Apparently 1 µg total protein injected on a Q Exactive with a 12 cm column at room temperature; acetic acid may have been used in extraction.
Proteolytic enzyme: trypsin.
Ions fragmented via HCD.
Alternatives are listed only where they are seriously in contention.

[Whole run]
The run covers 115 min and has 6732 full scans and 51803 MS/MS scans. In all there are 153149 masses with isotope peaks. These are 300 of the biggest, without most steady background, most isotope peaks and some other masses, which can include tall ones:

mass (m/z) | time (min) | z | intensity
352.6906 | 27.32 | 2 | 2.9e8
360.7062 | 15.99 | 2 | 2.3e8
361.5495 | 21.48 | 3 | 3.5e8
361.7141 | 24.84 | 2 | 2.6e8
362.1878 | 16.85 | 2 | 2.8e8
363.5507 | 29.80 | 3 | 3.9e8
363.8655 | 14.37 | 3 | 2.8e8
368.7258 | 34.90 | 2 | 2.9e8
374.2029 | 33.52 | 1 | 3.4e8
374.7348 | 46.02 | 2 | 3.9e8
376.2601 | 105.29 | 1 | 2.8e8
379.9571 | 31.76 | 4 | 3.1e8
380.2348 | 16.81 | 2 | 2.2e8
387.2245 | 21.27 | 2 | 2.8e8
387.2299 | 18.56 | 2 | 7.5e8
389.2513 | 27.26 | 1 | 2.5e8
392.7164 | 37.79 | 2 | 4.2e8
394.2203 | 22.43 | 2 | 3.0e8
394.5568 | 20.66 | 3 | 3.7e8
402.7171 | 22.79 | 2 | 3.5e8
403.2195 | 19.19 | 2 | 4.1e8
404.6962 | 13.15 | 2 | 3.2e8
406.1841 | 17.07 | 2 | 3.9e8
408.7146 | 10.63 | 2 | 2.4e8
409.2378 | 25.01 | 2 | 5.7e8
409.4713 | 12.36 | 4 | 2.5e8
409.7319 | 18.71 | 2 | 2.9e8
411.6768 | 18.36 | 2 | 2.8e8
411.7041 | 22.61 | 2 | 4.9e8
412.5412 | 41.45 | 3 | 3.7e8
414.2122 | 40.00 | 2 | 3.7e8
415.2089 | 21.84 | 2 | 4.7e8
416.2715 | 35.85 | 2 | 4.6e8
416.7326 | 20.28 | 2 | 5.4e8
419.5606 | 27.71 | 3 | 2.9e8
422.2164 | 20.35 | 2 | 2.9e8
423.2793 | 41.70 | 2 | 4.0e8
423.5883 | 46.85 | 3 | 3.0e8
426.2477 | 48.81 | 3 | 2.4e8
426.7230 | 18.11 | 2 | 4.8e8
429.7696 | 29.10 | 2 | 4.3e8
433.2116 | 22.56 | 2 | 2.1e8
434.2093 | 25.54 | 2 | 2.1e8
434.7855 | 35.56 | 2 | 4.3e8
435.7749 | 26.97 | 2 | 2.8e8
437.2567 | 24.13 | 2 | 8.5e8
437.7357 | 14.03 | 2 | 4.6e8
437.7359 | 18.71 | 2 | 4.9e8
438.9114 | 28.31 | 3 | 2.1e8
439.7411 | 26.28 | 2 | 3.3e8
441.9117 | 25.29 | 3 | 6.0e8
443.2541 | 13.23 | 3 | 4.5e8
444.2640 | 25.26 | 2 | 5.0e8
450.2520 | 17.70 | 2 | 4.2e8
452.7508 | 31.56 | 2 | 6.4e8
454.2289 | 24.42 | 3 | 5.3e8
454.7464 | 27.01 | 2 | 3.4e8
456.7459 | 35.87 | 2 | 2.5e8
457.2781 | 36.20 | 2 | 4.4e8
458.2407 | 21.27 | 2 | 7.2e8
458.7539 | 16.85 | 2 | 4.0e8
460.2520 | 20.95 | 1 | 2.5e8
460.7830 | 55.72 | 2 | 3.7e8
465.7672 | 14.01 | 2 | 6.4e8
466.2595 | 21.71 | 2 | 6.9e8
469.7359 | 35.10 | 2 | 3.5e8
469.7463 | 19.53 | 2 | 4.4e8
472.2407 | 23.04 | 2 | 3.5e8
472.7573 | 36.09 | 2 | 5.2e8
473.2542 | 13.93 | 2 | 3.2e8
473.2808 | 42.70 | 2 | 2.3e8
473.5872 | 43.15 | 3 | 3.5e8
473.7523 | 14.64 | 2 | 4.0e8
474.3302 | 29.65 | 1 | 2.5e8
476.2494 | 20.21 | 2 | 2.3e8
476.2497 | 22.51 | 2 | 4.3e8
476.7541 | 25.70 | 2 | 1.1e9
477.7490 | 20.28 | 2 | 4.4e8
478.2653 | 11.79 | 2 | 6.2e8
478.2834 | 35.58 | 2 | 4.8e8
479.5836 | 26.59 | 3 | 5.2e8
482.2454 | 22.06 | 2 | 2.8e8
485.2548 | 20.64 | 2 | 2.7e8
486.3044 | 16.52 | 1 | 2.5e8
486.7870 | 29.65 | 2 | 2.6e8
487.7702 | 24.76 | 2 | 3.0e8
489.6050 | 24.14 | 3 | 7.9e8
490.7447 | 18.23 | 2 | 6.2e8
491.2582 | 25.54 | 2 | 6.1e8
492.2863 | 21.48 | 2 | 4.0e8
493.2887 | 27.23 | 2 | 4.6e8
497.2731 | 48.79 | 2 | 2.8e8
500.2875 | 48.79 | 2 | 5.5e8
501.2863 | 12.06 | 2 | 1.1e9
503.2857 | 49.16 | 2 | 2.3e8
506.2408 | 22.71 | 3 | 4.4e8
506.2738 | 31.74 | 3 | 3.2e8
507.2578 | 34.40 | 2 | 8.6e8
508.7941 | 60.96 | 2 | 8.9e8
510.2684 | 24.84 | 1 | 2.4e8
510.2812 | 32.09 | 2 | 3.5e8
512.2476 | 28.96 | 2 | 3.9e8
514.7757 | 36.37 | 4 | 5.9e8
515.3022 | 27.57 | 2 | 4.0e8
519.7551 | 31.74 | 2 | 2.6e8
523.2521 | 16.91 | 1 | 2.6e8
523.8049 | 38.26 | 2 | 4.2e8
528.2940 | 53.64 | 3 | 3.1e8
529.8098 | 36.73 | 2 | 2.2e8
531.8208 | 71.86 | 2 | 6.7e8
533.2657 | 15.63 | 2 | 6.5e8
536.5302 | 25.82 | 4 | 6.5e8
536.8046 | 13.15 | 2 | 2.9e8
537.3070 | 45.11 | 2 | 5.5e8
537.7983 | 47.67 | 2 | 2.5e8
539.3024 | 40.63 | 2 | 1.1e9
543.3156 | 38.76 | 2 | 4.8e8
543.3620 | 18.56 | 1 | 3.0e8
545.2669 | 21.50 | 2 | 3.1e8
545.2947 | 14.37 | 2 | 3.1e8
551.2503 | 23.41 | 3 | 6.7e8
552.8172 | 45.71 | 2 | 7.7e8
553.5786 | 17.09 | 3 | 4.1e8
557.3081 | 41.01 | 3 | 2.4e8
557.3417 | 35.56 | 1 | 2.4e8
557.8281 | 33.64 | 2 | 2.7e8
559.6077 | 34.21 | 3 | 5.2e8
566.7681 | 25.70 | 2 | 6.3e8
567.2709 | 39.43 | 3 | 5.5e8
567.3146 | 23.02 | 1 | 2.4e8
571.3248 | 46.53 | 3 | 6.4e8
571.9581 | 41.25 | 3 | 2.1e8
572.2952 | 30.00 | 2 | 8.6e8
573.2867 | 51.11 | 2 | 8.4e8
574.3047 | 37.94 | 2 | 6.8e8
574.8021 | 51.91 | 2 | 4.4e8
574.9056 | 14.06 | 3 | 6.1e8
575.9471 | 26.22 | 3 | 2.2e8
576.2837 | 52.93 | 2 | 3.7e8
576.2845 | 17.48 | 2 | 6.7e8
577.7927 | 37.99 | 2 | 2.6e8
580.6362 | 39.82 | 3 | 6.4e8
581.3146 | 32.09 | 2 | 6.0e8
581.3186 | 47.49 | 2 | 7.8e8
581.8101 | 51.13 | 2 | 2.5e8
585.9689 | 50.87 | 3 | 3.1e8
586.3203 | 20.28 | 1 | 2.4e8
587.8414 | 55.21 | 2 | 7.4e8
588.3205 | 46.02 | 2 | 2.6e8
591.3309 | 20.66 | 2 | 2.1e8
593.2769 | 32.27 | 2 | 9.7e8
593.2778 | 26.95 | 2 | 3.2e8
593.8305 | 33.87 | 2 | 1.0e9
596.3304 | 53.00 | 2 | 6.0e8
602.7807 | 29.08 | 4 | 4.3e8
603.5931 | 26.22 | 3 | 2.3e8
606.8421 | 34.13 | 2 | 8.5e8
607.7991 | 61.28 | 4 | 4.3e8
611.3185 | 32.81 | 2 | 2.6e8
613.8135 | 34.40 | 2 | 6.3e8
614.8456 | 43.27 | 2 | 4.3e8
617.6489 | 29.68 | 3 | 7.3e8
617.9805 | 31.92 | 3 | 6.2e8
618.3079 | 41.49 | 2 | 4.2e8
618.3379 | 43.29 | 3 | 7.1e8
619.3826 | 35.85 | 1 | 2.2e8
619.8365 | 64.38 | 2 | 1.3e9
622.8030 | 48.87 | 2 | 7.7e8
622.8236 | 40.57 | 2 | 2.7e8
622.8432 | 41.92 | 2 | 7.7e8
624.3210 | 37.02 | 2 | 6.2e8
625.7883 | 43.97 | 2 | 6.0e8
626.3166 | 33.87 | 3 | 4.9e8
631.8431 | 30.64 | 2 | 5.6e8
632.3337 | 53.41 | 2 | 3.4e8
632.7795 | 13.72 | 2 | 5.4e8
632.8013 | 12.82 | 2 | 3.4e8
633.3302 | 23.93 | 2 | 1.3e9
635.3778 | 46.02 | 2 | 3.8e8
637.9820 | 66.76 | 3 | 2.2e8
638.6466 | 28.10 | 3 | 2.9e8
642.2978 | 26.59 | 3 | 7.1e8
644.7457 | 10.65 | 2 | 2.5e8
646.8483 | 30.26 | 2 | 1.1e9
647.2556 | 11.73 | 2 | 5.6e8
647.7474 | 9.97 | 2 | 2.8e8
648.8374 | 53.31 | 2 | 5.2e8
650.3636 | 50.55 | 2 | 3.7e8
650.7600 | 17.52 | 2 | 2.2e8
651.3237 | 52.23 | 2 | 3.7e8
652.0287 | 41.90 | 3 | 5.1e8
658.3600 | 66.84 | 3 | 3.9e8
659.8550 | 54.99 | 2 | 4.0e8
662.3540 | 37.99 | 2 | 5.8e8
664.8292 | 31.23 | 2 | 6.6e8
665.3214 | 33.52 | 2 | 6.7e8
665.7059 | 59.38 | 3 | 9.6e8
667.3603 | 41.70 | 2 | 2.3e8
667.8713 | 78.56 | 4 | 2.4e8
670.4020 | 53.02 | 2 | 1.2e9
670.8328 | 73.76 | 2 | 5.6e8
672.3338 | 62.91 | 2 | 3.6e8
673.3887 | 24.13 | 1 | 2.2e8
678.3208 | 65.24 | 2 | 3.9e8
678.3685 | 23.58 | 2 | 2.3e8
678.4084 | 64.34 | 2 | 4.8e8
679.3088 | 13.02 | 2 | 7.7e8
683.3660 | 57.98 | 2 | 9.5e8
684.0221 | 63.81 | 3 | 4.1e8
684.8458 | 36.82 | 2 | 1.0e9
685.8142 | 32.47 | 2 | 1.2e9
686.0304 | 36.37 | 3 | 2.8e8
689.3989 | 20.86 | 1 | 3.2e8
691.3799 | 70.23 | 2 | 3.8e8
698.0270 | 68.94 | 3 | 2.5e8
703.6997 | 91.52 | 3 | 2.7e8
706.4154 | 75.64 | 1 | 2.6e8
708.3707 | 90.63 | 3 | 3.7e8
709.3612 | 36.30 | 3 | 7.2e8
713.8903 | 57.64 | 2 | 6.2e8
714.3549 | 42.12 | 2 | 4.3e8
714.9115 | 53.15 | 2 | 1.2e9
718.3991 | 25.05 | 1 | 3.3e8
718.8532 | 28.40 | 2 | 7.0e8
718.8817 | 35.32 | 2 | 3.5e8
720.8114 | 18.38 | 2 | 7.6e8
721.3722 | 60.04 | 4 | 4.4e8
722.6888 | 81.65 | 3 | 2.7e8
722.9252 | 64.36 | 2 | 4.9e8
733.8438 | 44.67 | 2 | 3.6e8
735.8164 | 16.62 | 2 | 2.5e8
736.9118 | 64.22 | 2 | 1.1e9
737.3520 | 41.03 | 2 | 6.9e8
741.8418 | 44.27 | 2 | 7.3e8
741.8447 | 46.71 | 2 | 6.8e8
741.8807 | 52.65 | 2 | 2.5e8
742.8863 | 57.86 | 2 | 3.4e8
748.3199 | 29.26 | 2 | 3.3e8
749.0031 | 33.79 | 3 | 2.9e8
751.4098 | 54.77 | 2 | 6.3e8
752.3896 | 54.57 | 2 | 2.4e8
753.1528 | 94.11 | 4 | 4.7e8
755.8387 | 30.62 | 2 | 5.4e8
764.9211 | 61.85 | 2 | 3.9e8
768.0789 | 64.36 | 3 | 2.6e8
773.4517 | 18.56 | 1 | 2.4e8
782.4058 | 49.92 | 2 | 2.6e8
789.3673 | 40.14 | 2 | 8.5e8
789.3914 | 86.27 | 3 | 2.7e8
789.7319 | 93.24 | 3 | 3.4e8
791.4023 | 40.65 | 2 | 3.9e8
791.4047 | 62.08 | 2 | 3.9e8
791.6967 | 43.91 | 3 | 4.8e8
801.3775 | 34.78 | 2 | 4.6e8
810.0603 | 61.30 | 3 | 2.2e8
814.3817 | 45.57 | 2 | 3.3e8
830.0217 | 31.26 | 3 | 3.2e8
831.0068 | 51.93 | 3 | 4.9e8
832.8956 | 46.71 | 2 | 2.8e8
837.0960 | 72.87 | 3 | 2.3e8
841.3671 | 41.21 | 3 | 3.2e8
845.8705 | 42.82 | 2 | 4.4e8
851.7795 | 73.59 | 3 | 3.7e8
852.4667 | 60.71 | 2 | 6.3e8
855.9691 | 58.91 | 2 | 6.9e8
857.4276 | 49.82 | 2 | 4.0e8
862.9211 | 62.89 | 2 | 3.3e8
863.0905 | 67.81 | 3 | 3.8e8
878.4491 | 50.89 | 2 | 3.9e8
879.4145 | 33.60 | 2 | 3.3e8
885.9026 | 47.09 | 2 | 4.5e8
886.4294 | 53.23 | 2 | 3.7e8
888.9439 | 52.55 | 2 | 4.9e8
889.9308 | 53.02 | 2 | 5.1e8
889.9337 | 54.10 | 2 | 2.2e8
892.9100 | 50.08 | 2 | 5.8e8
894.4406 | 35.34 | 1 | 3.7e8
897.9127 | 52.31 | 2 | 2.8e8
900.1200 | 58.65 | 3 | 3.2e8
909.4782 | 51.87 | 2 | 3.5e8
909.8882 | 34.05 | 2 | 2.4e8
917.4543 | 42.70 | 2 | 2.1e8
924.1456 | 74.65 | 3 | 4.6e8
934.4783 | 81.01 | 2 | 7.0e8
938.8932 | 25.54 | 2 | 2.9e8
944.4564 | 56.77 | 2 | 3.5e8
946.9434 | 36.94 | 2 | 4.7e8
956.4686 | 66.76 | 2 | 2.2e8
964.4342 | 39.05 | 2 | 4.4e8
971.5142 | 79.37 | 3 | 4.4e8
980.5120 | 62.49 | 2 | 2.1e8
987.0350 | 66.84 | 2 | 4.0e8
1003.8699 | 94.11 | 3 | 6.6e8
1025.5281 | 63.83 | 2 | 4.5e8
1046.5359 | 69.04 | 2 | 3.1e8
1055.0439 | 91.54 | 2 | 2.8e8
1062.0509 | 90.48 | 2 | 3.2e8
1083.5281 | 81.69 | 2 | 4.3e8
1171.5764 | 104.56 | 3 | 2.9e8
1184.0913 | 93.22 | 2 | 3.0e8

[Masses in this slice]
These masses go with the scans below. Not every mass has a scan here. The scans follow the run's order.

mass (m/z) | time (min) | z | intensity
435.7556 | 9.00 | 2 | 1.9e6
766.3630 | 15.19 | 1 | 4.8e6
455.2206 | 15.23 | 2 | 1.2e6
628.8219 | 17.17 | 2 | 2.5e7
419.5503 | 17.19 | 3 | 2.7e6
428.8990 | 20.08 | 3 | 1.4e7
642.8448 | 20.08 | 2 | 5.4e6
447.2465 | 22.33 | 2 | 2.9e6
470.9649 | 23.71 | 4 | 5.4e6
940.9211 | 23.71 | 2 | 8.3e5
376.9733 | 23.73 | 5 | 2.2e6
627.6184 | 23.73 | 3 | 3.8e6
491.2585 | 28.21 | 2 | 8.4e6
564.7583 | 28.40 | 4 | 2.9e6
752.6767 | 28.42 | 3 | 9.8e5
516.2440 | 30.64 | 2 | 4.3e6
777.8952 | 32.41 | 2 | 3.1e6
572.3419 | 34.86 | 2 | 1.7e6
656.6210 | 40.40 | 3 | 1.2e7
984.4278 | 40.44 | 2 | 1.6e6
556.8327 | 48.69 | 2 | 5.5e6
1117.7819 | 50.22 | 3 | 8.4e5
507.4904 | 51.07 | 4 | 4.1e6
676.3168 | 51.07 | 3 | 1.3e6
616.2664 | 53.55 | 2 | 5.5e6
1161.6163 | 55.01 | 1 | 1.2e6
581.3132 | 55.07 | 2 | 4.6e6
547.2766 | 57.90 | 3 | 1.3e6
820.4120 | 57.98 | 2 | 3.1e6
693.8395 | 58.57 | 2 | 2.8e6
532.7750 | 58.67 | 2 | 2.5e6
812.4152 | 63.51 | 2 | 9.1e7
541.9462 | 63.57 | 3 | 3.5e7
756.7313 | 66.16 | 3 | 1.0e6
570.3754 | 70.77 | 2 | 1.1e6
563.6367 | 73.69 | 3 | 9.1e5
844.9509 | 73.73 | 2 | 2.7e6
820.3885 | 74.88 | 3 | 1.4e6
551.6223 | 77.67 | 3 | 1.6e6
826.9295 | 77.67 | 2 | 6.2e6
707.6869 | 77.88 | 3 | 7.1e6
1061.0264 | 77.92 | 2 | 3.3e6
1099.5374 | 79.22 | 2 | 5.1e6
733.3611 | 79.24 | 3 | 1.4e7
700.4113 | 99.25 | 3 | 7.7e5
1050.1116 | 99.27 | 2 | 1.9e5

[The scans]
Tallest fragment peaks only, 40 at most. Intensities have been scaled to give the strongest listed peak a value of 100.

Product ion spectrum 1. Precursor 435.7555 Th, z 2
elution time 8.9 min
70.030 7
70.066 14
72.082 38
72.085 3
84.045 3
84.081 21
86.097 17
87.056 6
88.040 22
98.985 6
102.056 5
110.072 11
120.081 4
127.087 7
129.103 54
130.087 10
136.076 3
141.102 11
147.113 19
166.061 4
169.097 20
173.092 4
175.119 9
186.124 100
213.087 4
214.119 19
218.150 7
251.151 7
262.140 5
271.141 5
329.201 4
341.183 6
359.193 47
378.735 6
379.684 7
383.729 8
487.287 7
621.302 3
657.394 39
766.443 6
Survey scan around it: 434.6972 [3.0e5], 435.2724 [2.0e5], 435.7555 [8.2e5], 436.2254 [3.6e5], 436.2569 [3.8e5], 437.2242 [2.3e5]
Best candidate: NVGLKPDK
Posterior probability: 0.99
Peak annotations: 186.124 [a2], 129.103 [y1-H2O], 359.193 [y3], 657.394 [y6], 72.082 [Imm-V], 88.040 [Imm-D], 84.081 [Imm-K-NH3], 147.113 [y1], 214.119 [b2], 86.097 [Imm-L/I], 70.066 [Imm-P], 130.087 [y1-NH3], 487.287 [y4], 378.735 [y7 2+], 87.056 [a1], 341.183 [y3-H2O], 271.141 [b3], 262.140 [y2], 329.201 [y6 2+], 213.087 [internal PD]

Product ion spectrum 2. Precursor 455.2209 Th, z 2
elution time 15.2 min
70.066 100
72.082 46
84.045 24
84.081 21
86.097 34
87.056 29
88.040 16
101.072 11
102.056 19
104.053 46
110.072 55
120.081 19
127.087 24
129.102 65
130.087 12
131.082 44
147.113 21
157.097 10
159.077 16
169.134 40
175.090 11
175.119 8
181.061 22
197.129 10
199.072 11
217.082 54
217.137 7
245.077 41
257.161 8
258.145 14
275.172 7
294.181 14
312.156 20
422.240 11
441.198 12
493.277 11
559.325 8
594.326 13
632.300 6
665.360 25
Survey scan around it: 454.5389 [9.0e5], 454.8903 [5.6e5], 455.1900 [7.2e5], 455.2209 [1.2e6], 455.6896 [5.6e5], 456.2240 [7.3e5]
Best candidate: DEATAGAFK
Posterior probability: 0.99
Peak annotations: 129.102 [y1-H2O], 217.082 [a2], 245.077 [b2], 665.360 [y7], 84.045 [Imm-E-H2O], 84.081 [Imm-K-NH3], 147.113 [y1], 120.081 [Imm-F], 102.056 [Imm-E], 88.040 [a1], 294.181 [y2], 594.326 [y6], 130.087 [y1-NH3], 422.240 [y4], 493.277 [y5]

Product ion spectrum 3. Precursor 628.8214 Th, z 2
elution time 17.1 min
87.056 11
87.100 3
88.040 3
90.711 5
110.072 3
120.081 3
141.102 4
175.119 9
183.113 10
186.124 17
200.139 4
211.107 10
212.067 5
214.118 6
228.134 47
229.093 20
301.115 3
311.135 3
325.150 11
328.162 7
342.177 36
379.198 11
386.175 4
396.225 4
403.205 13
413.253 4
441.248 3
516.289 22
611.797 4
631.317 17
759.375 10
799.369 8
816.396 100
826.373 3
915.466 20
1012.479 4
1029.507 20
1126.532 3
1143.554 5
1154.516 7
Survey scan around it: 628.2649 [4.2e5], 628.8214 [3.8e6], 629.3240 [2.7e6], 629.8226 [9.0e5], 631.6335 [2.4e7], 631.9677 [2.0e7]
Best candidate: INNVGQDINNR
Posterior probability: 0.99
Peak annotations: 816.396 [y7], 228.134 [b2], 342.177 [b3], 516.289 [y4], 229.093 [internal NN], 1029.507 [y9], 915.466 [y8], 186.124 [internal NV-CO], 631.317 [y5], 403.205 [y3], 87.056 [Imm-N], 325.150 [b3-NH3], 759.375 [y6], 211.107 [b2-NH3], 175.119 [y1], 799.369 [y7-NH3], 328.162 [internal NNV], 214.118 [internal NV], 1143.554 [y10], 413.253 [a4], 386.175 [y3-NH3], 1012.479 [y9-NH3], 200.139 [a2], 301.115 [internal GQD], 441.248 [b4], 88.040 [Imm-D], 1126.532 [y10-NH3]

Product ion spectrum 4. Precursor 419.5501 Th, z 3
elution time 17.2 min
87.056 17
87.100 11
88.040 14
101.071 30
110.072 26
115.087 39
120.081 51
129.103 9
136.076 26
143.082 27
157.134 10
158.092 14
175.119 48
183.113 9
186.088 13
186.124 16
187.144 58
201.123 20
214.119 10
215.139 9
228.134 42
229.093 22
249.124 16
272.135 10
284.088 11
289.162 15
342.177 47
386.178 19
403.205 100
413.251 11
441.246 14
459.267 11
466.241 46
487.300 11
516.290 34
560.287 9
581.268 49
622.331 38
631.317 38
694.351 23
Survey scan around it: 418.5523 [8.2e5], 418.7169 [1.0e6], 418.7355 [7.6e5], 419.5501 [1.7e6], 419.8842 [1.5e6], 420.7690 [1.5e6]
The same neutral mass as scan 3, at another charge and at about the same time. The peaks in common include scan 3's b2, b3, b4, y1, y3, y4 and y5.
Best candidate: INNVGQDINNR
Posterior probability: 0.99
Peak annotations: 403.205 [y3], 175.119 [y1], 342.177 [b3], 228.134 [b2], 631.317 [y5], 516.290 [y4], 101.071 [Imm-Q], 386.178 [y3-NH3], 87.056 [Imm-N], 289.162 [y2], 441.246 [b4], 88.040 [Imm-D], 158.092 [y1-NH3], 413.251 [a4], 272.135 [y2-NH3]

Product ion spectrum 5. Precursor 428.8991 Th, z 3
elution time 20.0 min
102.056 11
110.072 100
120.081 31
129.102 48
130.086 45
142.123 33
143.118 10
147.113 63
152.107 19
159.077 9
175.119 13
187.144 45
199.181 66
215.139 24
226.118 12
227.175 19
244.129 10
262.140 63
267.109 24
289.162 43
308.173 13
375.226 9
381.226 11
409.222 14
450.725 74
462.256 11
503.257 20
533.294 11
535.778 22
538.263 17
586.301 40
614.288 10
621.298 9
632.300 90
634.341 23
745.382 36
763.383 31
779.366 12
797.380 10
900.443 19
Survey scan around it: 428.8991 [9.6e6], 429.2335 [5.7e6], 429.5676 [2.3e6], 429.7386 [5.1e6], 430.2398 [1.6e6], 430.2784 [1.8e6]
Best candidate: LTGLHETASIDK
Posterior probability: 0.99
Peak annotations: 110.072 [Imm-H], 450.725 [y8 2+], 262.140 [y2], 147.113 [y1], 129.102 [y1-H2O], 187.144 [a2], 130.086 [y1-NH3], 586.301 [y11 2+], 763.383 [y7], 215.139 [b2], 267.109 [internal HE], 634.341 [y6], 535.778 [y10 2+], 900.443 [y8], 409.222 [internal TGLH], 308.173 [internal GLH], 533.294 [y5], 102.056 [Imm-E], 462.256 [y4], 244.129 [y2-H2O], 375.226 [y3], 159.077 [internal TG]

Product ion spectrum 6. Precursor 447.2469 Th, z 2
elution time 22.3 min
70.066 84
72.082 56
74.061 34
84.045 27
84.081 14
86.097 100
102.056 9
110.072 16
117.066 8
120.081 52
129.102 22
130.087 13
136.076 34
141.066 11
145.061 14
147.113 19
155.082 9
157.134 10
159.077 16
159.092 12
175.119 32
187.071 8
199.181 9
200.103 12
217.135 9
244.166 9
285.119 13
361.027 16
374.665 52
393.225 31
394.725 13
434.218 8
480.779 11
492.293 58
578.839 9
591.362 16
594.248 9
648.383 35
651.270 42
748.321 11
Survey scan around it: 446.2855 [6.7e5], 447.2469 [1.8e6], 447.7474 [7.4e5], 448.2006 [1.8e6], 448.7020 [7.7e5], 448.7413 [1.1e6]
Best candidate: SGTGVVFAR
Posterior probability: 0.99
Peak annotations: 492.293 [y4], 72.082 [Imm-V], 120.081 [Imm-F], 648.383 [y6], 74.061 [Imm-T], 175.119 [y1], 393.225 [y3], 591.362 [y5], 145.061 [b2], 285.119 [b4-H2O], 394.725 [y8-H2O 2+], 117.066 [a2]
Further peaks fit a co-eluting peptide: FPGC[+57.0215]MAGR, 2+, precursor 448.20. Ions: 434.218 [y4], 594.248 [y5], 651.270 [y6], 748.321 [y7]

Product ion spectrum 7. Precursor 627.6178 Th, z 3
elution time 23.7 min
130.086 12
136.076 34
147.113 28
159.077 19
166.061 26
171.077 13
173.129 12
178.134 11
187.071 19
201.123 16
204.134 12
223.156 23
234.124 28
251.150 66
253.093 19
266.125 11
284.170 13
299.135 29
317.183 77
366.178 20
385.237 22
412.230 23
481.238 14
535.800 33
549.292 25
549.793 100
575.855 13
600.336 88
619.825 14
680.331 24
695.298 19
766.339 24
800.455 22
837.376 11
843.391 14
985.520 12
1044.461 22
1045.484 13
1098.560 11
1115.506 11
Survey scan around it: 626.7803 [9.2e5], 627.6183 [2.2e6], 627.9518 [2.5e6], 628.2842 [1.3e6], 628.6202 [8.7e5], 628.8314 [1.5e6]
Best candidate: LHDAEEAASNYMHGAHK
Posterior probability: 0.99
Peak annotations: 251.150 [b2], 136.076 [Imm-Y], 147.113 [y1], 549.292 [y5], 766.339 [b7], 680.331 [y6], 412.230 [y4], 223.156 [a2], 1044.461 [y9], 366.178 [b3], 695.298 [b6], 843.391 [y7], 284.170 [y2], 130.086 [y1-NH3], 837.376 [b8], 1115.506 [y10], 266.125 [internal HGA]

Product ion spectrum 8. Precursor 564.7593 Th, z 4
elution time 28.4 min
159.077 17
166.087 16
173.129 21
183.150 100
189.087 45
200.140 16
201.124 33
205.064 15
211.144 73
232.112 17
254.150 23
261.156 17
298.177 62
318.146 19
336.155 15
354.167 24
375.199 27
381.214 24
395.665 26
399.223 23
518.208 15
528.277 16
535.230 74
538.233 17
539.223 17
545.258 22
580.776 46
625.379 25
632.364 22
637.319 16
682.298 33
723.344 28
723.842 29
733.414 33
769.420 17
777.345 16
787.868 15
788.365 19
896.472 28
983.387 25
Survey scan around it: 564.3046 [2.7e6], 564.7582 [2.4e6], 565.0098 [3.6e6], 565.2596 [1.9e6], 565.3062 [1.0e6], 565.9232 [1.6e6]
Best candidate: ASLVHENSAHNIGDEFC[+57.0215]NNK
Posterior probability: 0.90
Peak annotations: 535.230 [y4], 580.776 [b11 2+], 682.298 [y5], 723.842 [b14 2+ iso1], 723.344 [b14 2+], 375.199 [y3], 983.387 [y8], 254.150 [b3-H2O], 788.365 [b15 2+ iso1], 261.156 [y2], 159.077 [b2], 518.208 [y4-NH3], 787.868 [b15 2+]

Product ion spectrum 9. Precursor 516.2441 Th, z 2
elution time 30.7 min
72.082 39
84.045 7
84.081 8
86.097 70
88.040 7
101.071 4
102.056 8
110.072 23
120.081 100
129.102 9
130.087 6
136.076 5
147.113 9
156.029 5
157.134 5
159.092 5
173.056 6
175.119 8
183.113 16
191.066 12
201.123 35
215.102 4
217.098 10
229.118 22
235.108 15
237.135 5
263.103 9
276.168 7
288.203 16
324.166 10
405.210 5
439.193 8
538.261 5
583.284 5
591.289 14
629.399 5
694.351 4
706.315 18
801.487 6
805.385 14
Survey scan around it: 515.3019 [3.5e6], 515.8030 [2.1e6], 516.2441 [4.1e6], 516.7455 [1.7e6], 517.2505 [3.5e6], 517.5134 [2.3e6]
Best candidate: FDSVHVGVDG
Posterior probability: 0.55
Could also be: something unlisted (prob. 0.45)
Peak annotations: 120.081 [Imm-F], 72.082 [Imm-V], 110.072 [Imm-H], 235.108 [a2], 191.066 [y2], 324.166 [internal SVH], 263.103 [b2], 439.193 [internal DSVH], 88.040 [Imm-D], 173.056 [y2-H2O], 583.284 [y6]

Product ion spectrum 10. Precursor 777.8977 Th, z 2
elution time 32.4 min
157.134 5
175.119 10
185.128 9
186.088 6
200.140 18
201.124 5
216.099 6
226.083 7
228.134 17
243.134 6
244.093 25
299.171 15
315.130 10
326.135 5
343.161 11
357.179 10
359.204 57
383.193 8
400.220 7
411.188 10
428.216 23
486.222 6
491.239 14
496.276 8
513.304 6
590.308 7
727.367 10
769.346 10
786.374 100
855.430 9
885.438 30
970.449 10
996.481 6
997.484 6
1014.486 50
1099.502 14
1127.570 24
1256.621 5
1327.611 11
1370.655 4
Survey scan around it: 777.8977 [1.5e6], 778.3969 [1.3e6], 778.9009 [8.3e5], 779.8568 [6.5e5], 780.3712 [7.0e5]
Best candidate: LANEIEVPTNDPSR
Posterior probability: 0.90
Peak annotations: 786.374 [y7], 359.204 [y3], 1014.486 [y9], 885.438 [y8], 244.093 [internal NE], 1127.570 [y10], 428.216 [b4], 299.171 [b3], 357.179 [internal NEI], 315.130 [internal ANE], 769.346 [y7-NH3], 411.188 [b4-NH3], 175.119 [y1], 185.128 [b2], 400.220 [a4], 226.083 [internal NE-H2O], 997.484 [y9-H2O iso1], 216.099 [internal TN], 996.481 [y9-H2O], 486.222 [internal NEIE], 243.134 [internal EI], 186.088 [internal AN], 1256.621 [y11], 157.134 [a2], 1370.655 [y12]

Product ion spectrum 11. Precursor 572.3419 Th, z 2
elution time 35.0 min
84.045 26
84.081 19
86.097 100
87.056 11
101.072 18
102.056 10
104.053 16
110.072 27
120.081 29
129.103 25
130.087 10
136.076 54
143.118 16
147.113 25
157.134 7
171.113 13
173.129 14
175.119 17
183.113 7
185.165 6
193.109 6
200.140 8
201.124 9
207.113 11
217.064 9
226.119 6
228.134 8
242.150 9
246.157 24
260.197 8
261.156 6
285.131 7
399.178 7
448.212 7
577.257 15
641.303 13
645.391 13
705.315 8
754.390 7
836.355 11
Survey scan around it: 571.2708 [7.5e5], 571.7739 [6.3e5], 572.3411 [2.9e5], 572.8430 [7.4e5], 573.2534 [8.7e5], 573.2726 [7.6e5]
Best candidate: VANTIATVLNK
Posterior probability: 0.90
Peak annotations: 86.097 [Imm-L/I], 129.103 [y1-H2O], 147.113 [y1], 84.081 [Imm-K-NH3], 143.118 [a2], 171.113 [b2], 645.391 [y6], 87.056 [Imm-N], 130.087 [y1-NH3], 261.156 [y2]
Further peaks fit a co-eluting peptide: FHNLELQMQESDAR, 3+, precursor 573.27. Ions: 175.119 [y1], 246.157 [y2], 399.178 [b3], 448.212 [y4], 577.257 [y5], 641.303 [b5], 705.315 [y6], 754.390 [b6], 836.355 [y7]

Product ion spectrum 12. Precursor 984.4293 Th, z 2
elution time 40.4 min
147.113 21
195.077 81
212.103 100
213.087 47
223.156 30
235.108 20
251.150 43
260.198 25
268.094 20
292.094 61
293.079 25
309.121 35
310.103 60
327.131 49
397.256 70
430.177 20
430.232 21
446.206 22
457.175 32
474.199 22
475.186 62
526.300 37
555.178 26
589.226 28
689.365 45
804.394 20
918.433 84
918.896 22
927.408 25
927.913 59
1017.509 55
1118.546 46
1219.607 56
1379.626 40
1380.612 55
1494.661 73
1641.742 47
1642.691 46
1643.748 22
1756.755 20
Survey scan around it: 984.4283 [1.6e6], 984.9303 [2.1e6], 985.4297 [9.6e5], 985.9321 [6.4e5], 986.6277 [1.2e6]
Best candidate: NPDFDC[+57.0215]TTVNDYEHIK
Posterior probability: 0.99
Peak annotations: 212.103 [b2], 918.433 [y7], 195.077 [b2-NH3], 1494.661 [y12], 397.256 [y3], 475.186 [internal PDFD], 310.103 [b3-NH3], 1219.607 [y10], 1017.509 [y8], 327.131 [b3], 213.087 [internal PD], 1641.742 [y13], 1118.546 [y9], 689.365 [y5], 251.150 [internal HI], 1379.626 [y11], 526.300 [y4], 309.121 [b3-H2O], 457.175 [b4-NH3], 223.156 [internal HI-CO], 589.226 [b5], 927.408 [y15 2+], 260.198 [y2], 446.206 [a4], 918.896 [y15-NH3 2+], 474.199 [b4], 147.113 [y1], 804.394 [y6], 430.177 [internal YEH], 1756.755 [y14]

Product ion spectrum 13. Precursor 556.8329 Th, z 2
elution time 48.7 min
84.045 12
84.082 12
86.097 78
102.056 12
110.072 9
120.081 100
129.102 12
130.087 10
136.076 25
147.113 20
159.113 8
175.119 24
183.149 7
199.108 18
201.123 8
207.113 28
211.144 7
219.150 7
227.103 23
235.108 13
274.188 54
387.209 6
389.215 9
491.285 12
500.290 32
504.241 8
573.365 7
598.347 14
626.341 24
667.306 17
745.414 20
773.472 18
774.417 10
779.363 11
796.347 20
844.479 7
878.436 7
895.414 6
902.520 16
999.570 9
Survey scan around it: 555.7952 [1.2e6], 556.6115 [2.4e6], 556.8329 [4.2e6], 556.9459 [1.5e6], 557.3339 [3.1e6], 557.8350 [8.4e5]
Best candidate: IPETVVDLVK
Posterior probability: 0.99
Peak annotations: 86.097 [Imm-L/I], 500.290 [y9 2+], 147.113 [y1], 773.472 [y7], 902.520 [y8], 129.102 [y1-H2O], 102.056 [Imm-E], 84.045 [Imm-E-H2O], 491.285 [y9-H2O 2+], 84.082 [Imm-K-NH3], 130.087 [y1-NH3], 999.570 [y9], 183.149 [a2], 573.365 [y5], 211.144 [b2]

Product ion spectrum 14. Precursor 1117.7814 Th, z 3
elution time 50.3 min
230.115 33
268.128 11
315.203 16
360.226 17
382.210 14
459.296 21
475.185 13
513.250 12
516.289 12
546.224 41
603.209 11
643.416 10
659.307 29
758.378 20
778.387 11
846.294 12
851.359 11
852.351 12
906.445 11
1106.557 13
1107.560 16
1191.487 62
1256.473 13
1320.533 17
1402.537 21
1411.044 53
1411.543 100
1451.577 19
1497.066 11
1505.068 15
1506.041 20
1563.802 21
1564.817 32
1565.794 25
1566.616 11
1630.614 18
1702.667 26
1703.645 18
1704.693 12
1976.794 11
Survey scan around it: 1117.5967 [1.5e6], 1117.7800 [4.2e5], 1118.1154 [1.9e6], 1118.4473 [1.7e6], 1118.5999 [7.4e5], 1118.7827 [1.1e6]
Best candidate: TAGIGMPC[+57.0215]ETDQDC[+57.0215]IHNMEPNEWC[+57.0215]NSER
Posterior probability: 0.90
Peak annotations: 1411.543 [y22 2+ iso1], 1191.487 [y9], 1411.044 [y22 2+], 230.115 [b3], 1702.667 [y13], 1402.537 [y22-NH3 2+], 1451.577 [y11], 1320.533 [y10], 1505.068 [y24 2+], 382.210 [b5-H2O], 513.250 [b6-H2O], 851.359 [y6], 603.209 [internal PC[+57.0215]ETD]

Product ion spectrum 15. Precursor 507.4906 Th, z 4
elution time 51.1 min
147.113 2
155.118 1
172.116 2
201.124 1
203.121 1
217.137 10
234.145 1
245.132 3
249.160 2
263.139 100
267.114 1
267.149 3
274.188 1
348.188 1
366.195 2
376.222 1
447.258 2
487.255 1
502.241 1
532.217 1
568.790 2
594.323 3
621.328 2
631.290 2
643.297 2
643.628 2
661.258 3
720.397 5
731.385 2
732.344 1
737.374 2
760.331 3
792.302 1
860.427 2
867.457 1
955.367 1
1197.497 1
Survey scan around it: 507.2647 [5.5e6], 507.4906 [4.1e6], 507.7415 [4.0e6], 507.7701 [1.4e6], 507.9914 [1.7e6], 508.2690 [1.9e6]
Best candidate: VMRDEEMYLEHFVNSK
Posterior probability: 0.99
Peak annotations: 760.331 [b6], 594.323 [y5], 731.385 [y6], 643.628 [y15 3+ iso1], 366.195 [y6 2+], 568.790 [y9 2+], 860.427 [y7], 147.113 [y1], 447.258 [y4], 643.297 [y15 3+], 631.290 [b5], 203.121 [a2], 348.188 [y3], 234.145 [y2], 487.255 [y8 2+], 502.241 [b4]

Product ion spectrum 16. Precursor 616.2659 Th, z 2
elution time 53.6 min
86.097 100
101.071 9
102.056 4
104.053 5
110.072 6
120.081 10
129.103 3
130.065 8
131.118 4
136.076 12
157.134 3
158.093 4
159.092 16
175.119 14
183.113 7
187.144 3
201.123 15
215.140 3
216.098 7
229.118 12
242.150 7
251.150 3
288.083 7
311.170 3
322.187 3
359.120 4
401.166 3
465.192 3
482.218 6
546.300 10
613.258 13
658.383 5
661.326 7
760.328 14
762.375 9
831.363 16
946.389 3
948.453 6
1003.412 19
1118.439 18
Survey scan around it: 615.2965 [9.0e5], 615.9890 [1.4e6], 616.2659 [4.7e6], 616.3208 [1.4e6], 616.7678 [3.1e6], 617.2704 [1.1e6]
Best candidate: IDGDAFMC[+57.0215]FR
Posterior probability: 0.99
Peak annotations: 86.097 [Imm-L/I], 1003.412 [y8], 1118.439 [y9], 831.363 [y6], 201.123 [a2], 175.119 [y1], 760.328 [y5], 613.258 [y4], 229.118 [b2], 120.081 [Imm-F], 288.083 [internal DGD], 482.218 [y3], 104.053 [Imm-M], 359.120 [internal DGDA], 158.093 [y1-NH3], 946.389 [y7], 401.166 [b4], 465.192 [y3-NH3], 322.187 [y2]
Further peaks fit a co-eluting peptide: LQSQVTLQWTDGNTVR, 3+, precursor 615.99. Ions: 242.150 [b2], 546.300 [y5], 661.326 [y6], 762.375 [y7], 948.453 [y8]

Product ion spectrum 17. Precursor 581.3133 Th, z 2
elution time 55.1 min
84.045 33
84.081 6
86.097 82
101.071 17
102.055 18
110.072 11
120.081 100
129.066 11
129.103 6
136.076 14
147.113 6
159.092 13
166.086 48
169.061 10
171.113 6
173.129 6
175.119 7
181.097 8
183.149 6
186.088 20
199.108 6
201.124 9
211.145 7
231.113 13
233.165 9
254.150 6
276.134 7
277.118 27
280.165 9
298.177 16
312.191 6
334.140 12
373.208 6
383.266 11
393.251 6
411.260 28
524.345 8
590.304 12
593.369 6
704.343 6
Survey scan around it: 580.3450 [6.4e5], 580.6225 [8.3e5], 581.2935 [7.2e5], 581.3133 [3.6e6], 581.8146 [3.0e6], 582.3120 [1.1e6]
Best candidate: IPTVISAEGQF
Posterior probability: 0.99
Peak annotations: 120.081 [Imm-F], 86.097 [Imm-L/I], 166.086 [y1], 84.045 [Imm-E-H2O], 411.260 [b4], 277.118 [y2-NH3], 186.088 [internal GQ], 102.055 [Imm-E], 101.071 [Imm-Q], 298.177 [internal PTV], 334.140 [y3-NH3], 383.266 [a4], 280.165 [internal PTV-H2O], 201.124 [internal TV], 181.097 [internal PT-H2O], 524.345 [b5], 276.134 [y2-H2O], 211.145 [b2], 173.129 [internal TV-CO], 183.149 [a2], 199.108 [internal PT], 393.251 [b4-H2O], 171.113 [internal PT-CO], 593.369 [b6-H2O], 312.191 [b3]

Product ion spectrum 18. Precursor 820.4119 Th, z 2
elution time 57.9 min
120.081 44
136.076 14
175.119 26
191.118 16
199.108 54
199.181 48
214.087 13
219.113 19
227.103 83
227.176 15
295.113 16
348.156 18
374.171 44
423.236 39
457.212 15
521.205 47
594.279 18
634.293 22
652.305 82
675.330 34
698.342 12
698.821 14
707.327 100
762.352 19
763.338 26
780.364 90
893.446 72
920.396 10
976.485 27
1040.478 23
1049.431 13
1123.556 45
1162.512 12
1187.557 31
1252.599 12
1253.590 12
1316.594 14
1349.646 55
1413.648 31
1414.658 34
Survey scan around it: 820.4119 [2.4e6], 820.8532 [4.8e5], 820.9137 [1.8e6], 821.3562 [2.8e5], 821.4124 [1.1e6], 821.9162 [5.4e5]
Best candidate: IIPEFM[+15.9949]IQGGDFTR
Posterior probability: 0.99
Peak annotations: 707.327 [y12 2+], 780.364 [y7], 227.103 [internal PE], 652.305 [y6], 893.446 [y8], 1349.646 [y12-CH4SO], 199.108 [internal PE-CO], 199.181 [a2], 521.205 [internal PEFM[+15.9949]], 1123.556 [y10-CH4SO], 374.171 [internal PEF], 120.081 [Imm-F], 423.236 [y3], 1414.658 [y12 iso1], 675.330 [y12-CH4SO 2+], 1187.557 [y10], 1413.648 [y12], 976.485 [y9-CH4SO], 763.338 [y7-NH3], 175.119 [y1], 1040.478 [y9], 634.293 [y6-H2O], 762.352 [y7-H2O], 594.279 [y10 2+], 295.113 [internal FM[+15.9949]], 227.176 [b2], 1316.594 [y11], 1252.599 [y11-CH4SO]

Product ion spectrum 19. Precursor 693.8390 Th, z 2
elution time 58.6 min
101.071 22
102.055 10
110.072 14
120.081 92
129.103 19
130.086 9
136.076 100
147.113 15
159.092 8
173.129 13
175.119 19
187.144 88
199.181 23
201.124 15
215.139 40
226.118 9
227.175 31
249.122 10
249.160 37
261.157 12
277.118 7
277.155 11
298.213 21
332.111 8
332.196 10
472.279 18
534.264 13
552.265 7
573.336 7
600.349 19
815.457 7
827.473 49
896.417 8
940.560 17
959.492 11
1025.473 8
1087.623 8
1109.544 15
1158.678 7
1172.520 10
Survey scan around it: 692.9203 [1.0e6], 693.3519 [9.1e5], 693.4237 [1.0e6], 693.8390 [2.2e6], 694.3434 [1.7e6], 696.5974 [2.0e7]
Best candidate: TLFENTFSWNK
Posterior probability: 0.99
Peak annotations: 120.081 [Imm-F], 187.144 [a2], 215.139 [b2], 129.103 [y1-H2O], 147.113 [y1], 534.264 [y4], 261.157 [y2], 102.055 [Imm-E], 1172.520 [y9], 130.086 [y1-NH3], 896.417 [y7], 159.092 [Imm-W], 1025.473 [y8]

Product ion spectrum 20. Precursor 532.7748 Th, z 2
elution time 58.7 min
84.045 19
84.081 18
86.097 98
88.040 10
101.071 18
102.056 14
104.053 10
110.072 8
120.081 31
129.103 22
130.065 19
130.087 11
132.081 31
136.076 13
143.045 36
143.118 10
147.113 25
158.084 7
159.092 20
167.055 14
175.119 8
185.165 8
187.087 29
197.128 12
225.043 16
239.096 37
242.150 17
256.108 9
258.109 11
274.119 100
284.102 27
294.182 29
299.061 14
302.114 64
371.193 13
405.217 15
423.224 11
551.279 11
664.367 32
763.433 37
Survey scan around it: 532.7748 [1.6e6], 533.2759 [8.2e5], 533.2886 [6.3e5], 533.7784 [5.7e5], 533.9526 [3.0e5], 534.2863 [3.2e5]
Best candidate: DWVLQEFK
Posterior probability: 0.99
Peak annotations: 274.119 [a2], 86.097 [Imm-L/I], 302.114 [b2], 763.433 [y6], 664.367 [y5], 120.081 [Imm-F], 294.182 [y2], 284.102 [b2-H2O], 147.113 [y1], 129.103 [y1-H2O], 159.092 [Imm-W], 84.045 [Imm-E-H2O], 84.081 [Imm-K-NH3], 101.071 [Imm-Q], 242.150 [internal LQ], 405.217 [y3-H2O], 102.056 [Imm-E], 371.193 [internal LQE], 258.109 [internal QE], 130.087 [y1-NH3], 423.224 [y3], 551.279 [y4], 88.040 [a1]

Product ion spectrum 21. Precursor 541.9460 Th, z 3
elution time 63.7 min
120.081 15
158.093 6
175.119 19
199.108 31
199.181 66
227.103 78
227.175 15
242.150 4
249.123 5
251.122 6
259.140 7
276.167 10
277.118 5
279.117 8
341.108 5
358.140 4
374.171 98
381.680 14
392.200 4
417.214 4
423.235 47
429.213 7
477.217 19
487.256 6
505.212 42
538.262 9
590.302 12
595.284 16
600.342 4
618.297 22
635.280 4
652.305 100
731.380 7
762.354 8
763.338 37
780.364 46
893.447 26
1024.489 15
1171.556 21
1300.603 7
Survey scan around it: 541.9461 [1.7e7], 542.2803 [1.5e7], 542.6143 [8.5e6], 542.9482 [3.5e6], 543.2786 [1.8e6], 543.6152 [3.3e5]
Compared with scan 18, this peptide measures about 15.99 Da lighter. Recurring here: that scan's b2, y1, y3, y6, y7 and y8. Moved by the same mass: that scan's y9 to 1024.489, y10 to 1171.556, y11 to 1300.603.
Best candidate: IIPEFMIQGGDFTR
Posterior probability: 0.99
Peak annotations: 652.305 [y6], 374.171 [internal PEF], 227.103 [internal PE], 199.181 [a2], 423.235 [y3], 780.364 [y7], 505.212 [internal PEFM], 763.338 [y7-NH3], 199.108 [internal PE-CO], 893.447 [y8], 618.297 [internal PEFMI], 1171.556 [y10], 175.119 [y1], 595.284 [y5], 1024.489 [y9], 120.081 [Imm-F], 227.175 [b2], 381.680 [y7-H2O 2+], 276.167 [y2], 538.262 [y4], 762.354 [y7-H2O], 279.117 [internal FM], 731.380 [b6], 259.140 [y2-NH3], 1300.603 [y11], 487.256 [internal IPEF], 251.122 [internal FM-CO], 158.093 [y1-NH3], 249.123 [internal FT], 277.118 [internal EF], 600.342 [b5], 242.150 [internal IQ], 392.200 [internal FMI], 635.280 [y6-NH3]

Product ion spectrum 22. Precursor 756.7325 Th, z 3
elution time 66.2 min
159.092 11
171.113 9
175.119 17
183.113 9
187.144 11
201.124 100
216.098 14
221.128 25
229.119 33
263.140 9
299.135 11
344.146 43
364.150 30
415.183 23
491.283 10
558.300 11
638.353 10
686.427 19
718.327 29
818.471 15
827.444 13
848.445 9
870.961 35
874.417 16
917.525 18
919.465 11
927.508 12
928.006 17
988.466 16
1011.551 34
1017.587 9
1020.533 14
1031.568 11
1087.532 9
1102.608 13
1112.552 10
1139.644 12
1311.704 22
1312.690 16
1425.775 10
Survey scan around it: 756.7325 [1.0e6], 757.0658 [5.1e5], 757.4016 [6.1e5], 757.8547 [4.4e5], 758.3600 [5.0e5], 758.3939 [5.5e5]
Best candidate: DLDAISTQLGDKPYLFGSSIK
Posterior probability: 0.99
Peak annotations: 201.124 [a2], 344.146 [b3], 870.961 [y16 2+], 1011.551 [y9], 229.119 [b2], 415.183 [b4], 1311.704 [y12], 928.006 [y17 2+ iso1], 1020.533 [y19 2+], 827.444 [y15 2+], 1139.644 [y10], 927.508 [y17 2+], 491.283 [y5], 638.353 [y6], 171.113 [internal LG]

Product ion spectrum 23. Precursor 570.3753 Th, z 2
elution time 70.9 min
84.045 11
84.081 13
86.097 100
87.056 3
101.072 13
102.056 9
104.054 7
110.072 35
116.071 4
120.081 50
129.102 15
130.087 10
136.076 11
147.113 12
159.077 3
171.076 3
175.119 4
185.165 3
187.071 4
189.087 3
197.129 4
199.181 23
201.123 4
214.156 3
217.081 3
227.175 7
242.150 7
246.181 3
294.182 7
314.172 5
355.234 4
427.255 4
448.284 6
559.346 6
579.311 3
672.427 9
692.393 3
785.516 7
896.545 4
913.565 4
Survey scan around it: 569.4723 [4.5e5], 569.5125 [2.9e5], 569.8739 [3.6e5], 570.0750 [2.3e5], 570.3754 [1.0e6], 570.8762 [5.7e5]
Best candidate: ILQILAEIVK
Posterior probability: 0.99
Peak annotations: 86.097 [Imm-L/I], 199.181 [a2], 129.102 [y1-H2O], 101.072 [Imm-Q], 84.081 [Imm-K-NH3], 147.113 [y1], 84.045 [Imm-E-H2O], 130.087 [y1-NH3], 102.056 [Imm-E], 672.427 [y6], 227.175 [b2], 785.516 [y7], 242.150 [internal LQ], 559.346 [y5], 448.284 [y8-H2O 2+], 314.172 [internal LAE], 913.565 [y8], 355.234 [b3], 427.255 [internal ILAE], 896.545 [y8-NH3], 246.181 [y2], 214.156 [internal LQ-CO]

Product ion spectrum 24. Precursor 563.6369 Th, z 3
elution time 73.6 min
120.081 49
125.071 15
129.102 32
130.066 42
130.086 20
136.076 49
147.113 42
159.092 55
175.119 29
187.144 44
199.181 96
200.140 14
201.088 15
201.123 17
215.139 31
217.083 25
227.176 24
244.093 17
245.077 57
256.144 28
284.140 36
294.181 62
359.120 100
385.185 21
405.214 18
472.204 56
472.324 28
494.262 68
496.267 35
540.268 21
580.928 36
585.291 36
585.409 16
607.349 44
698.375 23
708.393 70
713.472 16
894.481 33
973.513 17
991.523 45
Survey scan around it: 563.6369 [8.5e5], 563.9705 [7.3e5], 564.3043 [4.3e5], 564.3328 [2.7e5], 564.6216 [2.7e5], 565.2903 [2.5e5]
Best candidate: LIDENLPWTIAEFK
Posterior probability: 0.99
Peak annotations: 359.120 [internal DEN], 199.181 [a2], 708.393 [y6], 494.262 [y4], 294.181 [y2], 245.077 [internal DE], 472.204 [internal IDEN], 159.092 [Imm-W], 120.081 [Imm-F], 991.523 [y8], 187.144 [internal TI-CO], 607.349 [y5], 147.113 [y1], 585.291 [b5], 284.140 [internal PW], 496.267 [y8 2+], 894.481 [y7], 129.102 [y1-H2O], 215.139 [internal TI], 256.144 [internal PW-CO], 217.083 [internal DE-CO], 227.176 [b2], 698.375 [b6], 385.185 [internal PWT], 130.086 [y1-NH3], 405.214 [y3-H2O], 244.093 [internal EN], 973.513 [y8-H2O], 201.088 [internal AE]

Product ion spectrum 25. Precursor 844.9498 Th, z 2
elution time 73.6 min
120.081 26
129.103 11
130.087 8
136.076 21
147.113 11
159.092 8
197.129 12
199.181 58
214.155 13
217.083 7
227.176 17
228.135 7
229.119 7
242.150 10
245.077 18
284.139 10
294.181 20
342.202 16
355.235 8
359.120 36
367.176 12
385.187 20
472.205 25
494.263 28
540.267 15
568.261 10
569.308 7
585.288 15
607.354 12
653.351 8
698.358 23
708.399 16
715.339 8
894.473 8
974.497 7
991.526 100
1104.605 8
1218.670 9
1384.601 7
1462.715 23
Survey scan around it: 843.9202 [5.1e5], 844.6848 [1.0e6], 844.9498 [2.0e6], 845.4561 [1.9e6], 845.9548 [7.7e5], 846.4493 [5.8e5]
Same neutral mass as scan 24, at another charge and at about the same time. Shared peaks include scan 24's b2, b5, y1, y2, y4, y6, y7 and y8.
Best candidate: LIDENLPWTIAEFK
Posterior probability: 0.99
Peak annotations: 991.526 [y8], 199.181 [a2], 359.120 [internal DEN], 494.263 [y4], 120.081 [Imm-F], 472.205 [internal IDEN], 1462.715 [y12], 294.181 [y2], 385.187 [internal PWT], 245.077 [internal DE], 227.176 [b2], 708.399 [y6], 342.202 [b3], 585.288 [b5], 367.176 [internal PWT-H2O], 147.113 [y1], 129.103 [y1-H2O], 568.261 [b5-NH3], 284.139 [internal PW], 1104.605 [y9], 894.473 [y7], 130.087 [y1-NH3], 159.092 [Imm-W], 217.083 [internal DE-CO], 228.135 [internal NL], 569.308 [internal PWTIA], 974.497 [y8-NH3], 229.119 [internal ID]

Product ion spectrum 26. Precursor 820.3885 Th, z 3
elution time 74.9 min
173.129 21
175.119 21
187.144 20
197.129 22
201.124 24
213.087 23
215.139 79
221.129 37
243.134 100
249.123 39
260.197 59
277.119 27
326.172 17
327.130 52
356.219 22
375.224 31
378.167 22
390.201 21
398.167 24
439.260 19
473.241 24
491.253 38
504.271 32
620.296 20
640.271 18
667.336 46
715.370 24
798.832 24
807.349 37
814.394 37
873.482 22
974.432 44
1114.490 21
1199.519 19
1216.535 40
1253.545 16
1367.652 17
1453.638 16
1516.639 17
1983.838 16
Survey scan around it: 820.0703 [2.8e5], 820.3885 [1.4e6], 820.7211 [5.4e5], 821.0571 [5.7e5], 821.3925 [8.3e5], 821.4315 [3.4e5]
Best candidate: IELTFELPDNANQC[+57.0215]FYEDLK
Posterior probability: 0.99
Peak annotations: 243.134 [b2], 215.139 [a2], 260.197 [y2], 327.130 [internal PDN], 667.336 [y5], 974.432 [y7], 1216.535 [y9], 249.123 [internal TF], 491.253 [internal ELTF], 807.349 [y13 2+], 814.394 [y6], 221.129 [internal TF-CO], 504.271 [y4], 375.224 [y3], 277.119 [internal FE], 398.167 [internal PDNA], 798.832 [y13-NH3 2+], 715.370 [b6-H2O], 213.087 [internal PD], 378.167 [internal TFE], 356.219 [b3], 390.201 [internal FEL], 439.260 [b4-H2O], 640.271 [internal PDNANQ], 1516.639 [y12], 326.172 [internal LPD]

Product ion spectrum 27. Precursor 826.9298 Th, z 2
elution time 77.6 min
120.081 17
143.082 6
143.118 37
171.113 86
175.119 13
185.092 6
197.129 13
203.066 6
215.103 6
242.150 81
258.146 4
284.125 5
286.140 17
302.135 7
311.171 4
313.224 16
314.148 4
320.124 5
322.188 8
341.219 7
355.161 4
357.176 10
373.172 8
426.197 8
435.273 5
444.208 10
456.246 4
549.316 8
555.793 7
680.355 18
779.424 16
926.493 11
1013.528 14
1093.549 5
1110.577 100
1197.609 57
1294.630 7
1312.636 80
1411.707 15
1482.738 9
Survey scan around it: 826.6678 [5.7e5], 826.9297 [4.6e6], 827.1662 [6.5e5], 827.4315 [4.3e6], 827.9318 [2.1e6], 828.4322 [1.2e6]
Best candidate: VAAVDSPSFVMNLFR
Posterior probability: 0.99
Peak annotations: 1110.577 [y9], 171.113 [b2], 242.150 [b3], 1312.636 [y11], 1197.609 [y10], 143.118 [a2], 680.355 [y5], 120.081 [Imm-F], 286.140 [internal AVD], 779.424 [y6], 313.224 [a4], 1411.707 [y12], 1013.528 [y8], 175.119 [y1], 926.493 [y7], 357.176 [internal AAVD], 1482.738 [y13], 373.172 [internal AVDS], 549.316 [y4], 322.188 [y2], 302.135 [internal VDS], 555.793 [y9 2+], 1294.630 [y11-H2O], 341.219 [b4], 185.092 [internal SP], 215.103 [internal VD], 143.082 [internal AA], 203.066 [internal DS], 284.125 [internal VDS-H2O], 1093.549 [y9-NH3], 435.273 [y3], 456.246 [b5]

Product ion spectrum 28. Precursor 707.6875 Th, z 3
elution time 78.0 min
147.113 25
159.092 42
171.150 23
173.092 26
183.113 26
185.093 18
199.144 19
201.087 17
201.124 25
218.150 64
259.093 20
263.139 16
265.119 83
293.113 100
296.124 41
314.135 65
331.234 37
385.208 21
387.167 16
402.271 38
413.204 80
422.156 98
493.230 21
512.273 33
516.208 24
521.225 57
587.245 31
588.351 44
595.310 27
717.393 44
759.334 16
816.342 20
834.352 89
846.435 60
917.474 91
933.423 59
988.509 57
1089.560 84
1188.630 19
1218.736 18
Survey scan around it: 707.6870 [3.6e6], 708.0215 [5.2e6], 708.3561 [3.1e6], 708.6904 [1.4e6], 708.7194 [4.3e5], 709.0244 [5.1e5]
Best candidate: YEEVPSEVVTAAEEWAIAK
Posterior probability: 0.99
Peak annotations: 293.113 [b2], 422.156 [b3], 917.474 [y8], 834.352 [b7], 1089.560 [y10], 265.119 [a2], 413.204 [internal EVPS], 314.135 [internal PSE], 218.150 [y2], 846.435 [y7], 933.423 [b8], 521.225 [b4], 988.509 [y9], 717.393 [y6], 588.351 [y5], 159.092 [Imm-W], 296.124 [internal PSE-H2O], 402.271 [y4], 331.234 [y3], 512.273 [internal PSEVV], 173.092 [internal TA], 201.124 [y2-NH3], 147.113 [y1], 516.208 [internal AEEW], 171.150 [internal VV-CO], 493.230 [a4], 816.342 [b7-H2O], 259.093 [internal EE], 199.144 [internal VV], 1188.630 [y11], 185.093 [internal PS], 201.087 [internal AE], 387.167 [internal EWA]

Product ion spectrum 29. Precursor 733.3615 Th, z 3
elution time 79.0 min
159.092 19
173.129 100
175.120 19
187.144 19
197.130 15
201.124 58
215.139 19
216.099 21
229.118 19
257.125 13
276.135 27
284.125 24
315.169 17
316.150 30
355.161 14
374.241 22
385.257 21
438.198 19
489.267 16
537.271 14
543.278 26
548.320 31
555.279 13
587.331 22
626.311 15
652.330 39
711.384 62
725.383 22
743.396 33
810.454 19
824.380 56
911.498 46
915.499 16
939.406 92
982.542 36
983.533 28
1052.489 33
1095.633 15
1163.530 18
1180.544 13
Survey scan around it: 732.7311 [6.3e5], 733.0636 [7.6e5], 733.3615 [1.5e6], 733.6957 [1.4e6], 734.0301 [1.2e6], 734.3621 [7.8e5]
Best candidate: TVDLTNVFQQIDGDYDNLK
Posterior probability: 0.99
Peak annotations: 173.129 [a2], 939.406 [y8], 201.124 [b2], 824.380 [y7], 652.330 [y5], 743.396 [b7], 1052.489 [y9], 316.150 [b3], 276.135 [internal FQ], 725.383 [b7-H2O], 374.241 [y3], 216.099 [internal TN], 187.144 [internal LT-CO], 215.139 [internal LT], 229.118 [internal DL], 1163.530 [y10-NH3], 315.169 [internal TNV], 489.267 [y4], 197.130 [internal LT-H2O], 626.311 [b6-H2O], 257.125 [internal QQ], 1180.544 [y10]

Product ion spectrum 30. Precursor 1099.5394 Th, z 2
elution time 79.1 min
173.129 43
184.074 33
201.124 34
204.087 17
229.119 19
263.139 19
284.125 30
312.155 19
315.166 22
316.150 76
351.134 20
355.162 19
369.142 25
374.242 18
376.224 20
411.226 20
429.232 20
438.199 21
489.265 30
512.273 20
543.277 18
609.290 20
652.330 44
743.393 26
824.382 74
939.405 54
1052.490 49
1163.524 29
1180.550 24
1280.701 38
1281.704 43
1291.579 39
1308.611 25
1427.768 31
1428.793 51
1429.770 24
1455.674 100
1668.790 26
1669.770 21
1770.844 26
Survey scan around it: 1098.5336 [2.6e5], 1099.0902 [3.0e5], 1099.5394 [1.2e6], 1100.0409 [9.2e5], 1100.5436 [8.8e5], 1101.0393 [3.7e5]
Same neutral mass as scan 29, in a different charge state and at about the same time. Shared peaks include scan 29's b7, y3, y4, y5, y7, y8, y9 and y10.
Best candidate: TVDLTNVFQQIDGDYDNLK
Posterior probability: 0.99
Peak annotations: 1455.674 [y12], 316.150 [b3], 824.382 [y7], 939.405 [y8], 1052.490 [y9], 652.330 [y5], 173.129 [a2], 1291.579 [y11-NH3], 201.124 [b2], 489.265 [y4], 1163.524 [y10-NH3], 743.393 [b7], 1668.790 [y14], 1308.611 [y11], 1180.550 [y10], 315.166 [internal TNV], 512.273 [b5-H2O], 429.232 [b4], 411.226 [b4-H2O], 229.119 [internal DL], 374.242 [y3]

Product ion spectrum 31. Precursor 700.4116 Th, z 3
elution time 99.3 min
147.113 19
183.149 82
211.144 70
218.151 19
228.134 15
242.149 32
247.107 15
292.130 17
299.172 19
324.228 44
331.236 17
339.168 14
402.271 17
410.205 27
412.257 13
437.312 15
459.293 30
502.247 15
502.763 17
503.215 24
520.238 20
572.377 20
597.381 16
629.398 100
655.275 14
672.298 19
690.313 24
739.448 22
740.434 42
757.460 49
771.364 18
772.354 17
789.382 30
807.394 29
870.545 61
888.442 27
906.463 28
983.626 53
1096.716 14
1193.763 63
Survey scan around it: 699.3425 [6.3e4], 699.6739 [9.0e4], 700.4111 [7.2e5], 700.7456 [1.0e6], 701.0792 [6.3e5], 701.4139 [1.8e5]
Best candidate: QYLDSTVVPILLQGLGALAK
Posterior probability: 0.99
Peak annotations: 629.398 [y7], 183.149 [internal PI-CO], 211.144 [internal PI], 1193.763 [y12], 870.545 [y9], 983.626 [y10], 757.460 [y8], 324.228 [internal PIL], 740.434 [y8-NH3], 242.149 [internal LQ], 789.382 [b7-H2O], 459.293 [y5], 807.394 [b7], 906.463 [b8], 888.442 [b8-H2O], 503.215 [b4-NH3], 690.313 [b6-H2O], 572.377 [y6], 520.238 [b4], 147.113 [y1], 218.151 [y2], 299.172 [internal LQG], 402.271 [y4], 292.130 [b2], 331.236 [y3], 597.381 [y12 2+], 228.134 [internal GLG], 437.312 [internal PILL], 1096.716 [y11], 412.257 [internal LLQG]

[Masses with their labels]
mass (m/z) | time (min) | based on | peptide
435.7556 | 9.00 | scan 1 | NVGLKPDK
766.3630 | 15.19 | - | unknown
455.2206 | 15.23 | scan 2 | DEATAGAFK
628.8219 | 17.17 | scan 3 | INNVGQDINNR
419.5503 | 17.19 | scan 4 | INNVGQDINNR
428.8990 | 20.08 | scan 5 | LTGLHETASIDK
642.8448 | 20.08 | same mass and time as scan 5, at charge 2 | LTGLHETASIDK
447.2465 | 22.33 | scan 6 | SGTGVVFAR
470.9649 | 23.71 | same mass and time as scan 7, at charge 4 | LHDAEEAASNYMHGAHK
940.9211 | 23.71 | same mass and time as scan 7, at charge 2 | LHDAEEAASNYMHGAHK
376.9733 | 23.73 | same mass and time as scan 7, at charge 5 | LHDAEEAASNYMHGAHK
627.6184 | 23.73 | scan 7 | LHDAEEAASNYMHGAHK
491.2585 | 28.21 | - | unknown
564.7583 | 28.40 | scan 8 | ASLVHENSAHNIGDEFC[+57.0215]NNK
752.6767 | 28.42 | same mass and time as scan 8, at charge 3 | ASLVHENSAHNIGDEFC[+57.0215]NNK
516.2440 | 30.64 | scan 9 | FDSVHVGVDG (uncertain)
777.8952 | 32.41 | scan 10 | LANEIEVPTNDPSR
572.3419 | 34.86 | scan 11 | VANTIATVLNK
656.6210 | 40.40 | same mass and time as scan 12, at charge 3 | NPDFDC[+57.0215]TTVNDYEHIK
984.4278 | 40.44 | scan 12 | NPDFDC[+57.0215]TTVNDYEHIK
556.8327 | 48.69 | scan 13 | IPETVVDLVK
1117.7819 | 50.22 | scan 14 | TAGIGMPC[+57.0215]ETDQDC[+57.0215]IHNMEPNEWC[+57.0215]NSER
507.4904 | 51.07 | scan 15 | VMRDEEMYLEHFVNSK
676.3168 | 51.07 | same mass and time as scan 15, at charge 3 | VMRDEEMYLEHFVNSK
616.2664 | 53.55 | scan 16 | IDGDAFMC[+57.0215]FR
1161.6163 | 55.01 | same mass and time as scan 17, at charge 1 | IPTVISAEGQF
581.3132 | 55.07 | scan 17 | IPTVISAEGQF
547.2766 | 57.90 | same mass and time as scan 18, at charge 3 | IIPEFM[+15.9949]IQGGDFTR
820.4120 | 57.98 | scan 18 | IIPEFM[+15.9949]IQGGDFTR
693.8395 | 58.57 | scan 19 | TLFENTFSWNK
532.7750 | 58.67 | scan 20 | DWVLQEFK
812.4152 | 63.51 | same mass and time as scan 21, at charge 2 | IIPEFMIQGGDFTR
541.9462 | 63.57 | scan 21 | IIPEFMIQGGDFTR
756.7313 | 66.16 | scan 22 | DLDAISTQLGDKPYLFGSSIK
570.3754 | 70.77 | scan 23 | ILQILAEIVK
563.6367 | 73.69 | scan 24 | LIDENLPWTIAEFK
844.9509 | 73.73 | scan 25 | LIDENLPWTIAEFK
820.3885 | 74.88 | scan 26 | IELTFELPDNANQC[+57.0215]FYEDLK
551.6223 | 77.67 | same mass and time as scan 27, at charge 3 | VAAVDSPSFVMNLFR
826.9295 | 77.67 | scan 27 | VAAVDSPSFVMNLFR
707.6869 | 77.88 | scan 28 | YEEVPSEVVTAAEEWAIAK
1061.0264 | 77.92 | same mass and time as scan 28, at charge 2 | YEEVPSEVVTAAEEWAIAK
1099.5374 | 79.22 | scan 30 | TVDLTNVFQQIDGDYDNLK
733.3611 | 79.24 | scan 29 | TVDLTNVFQQIDGDYDNLK
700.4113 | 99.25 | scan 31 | QYLDSTVVPILLQGLGALAK
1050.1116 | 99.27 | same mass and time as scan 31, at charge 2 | QYLDSTVVPILLQGLGALAK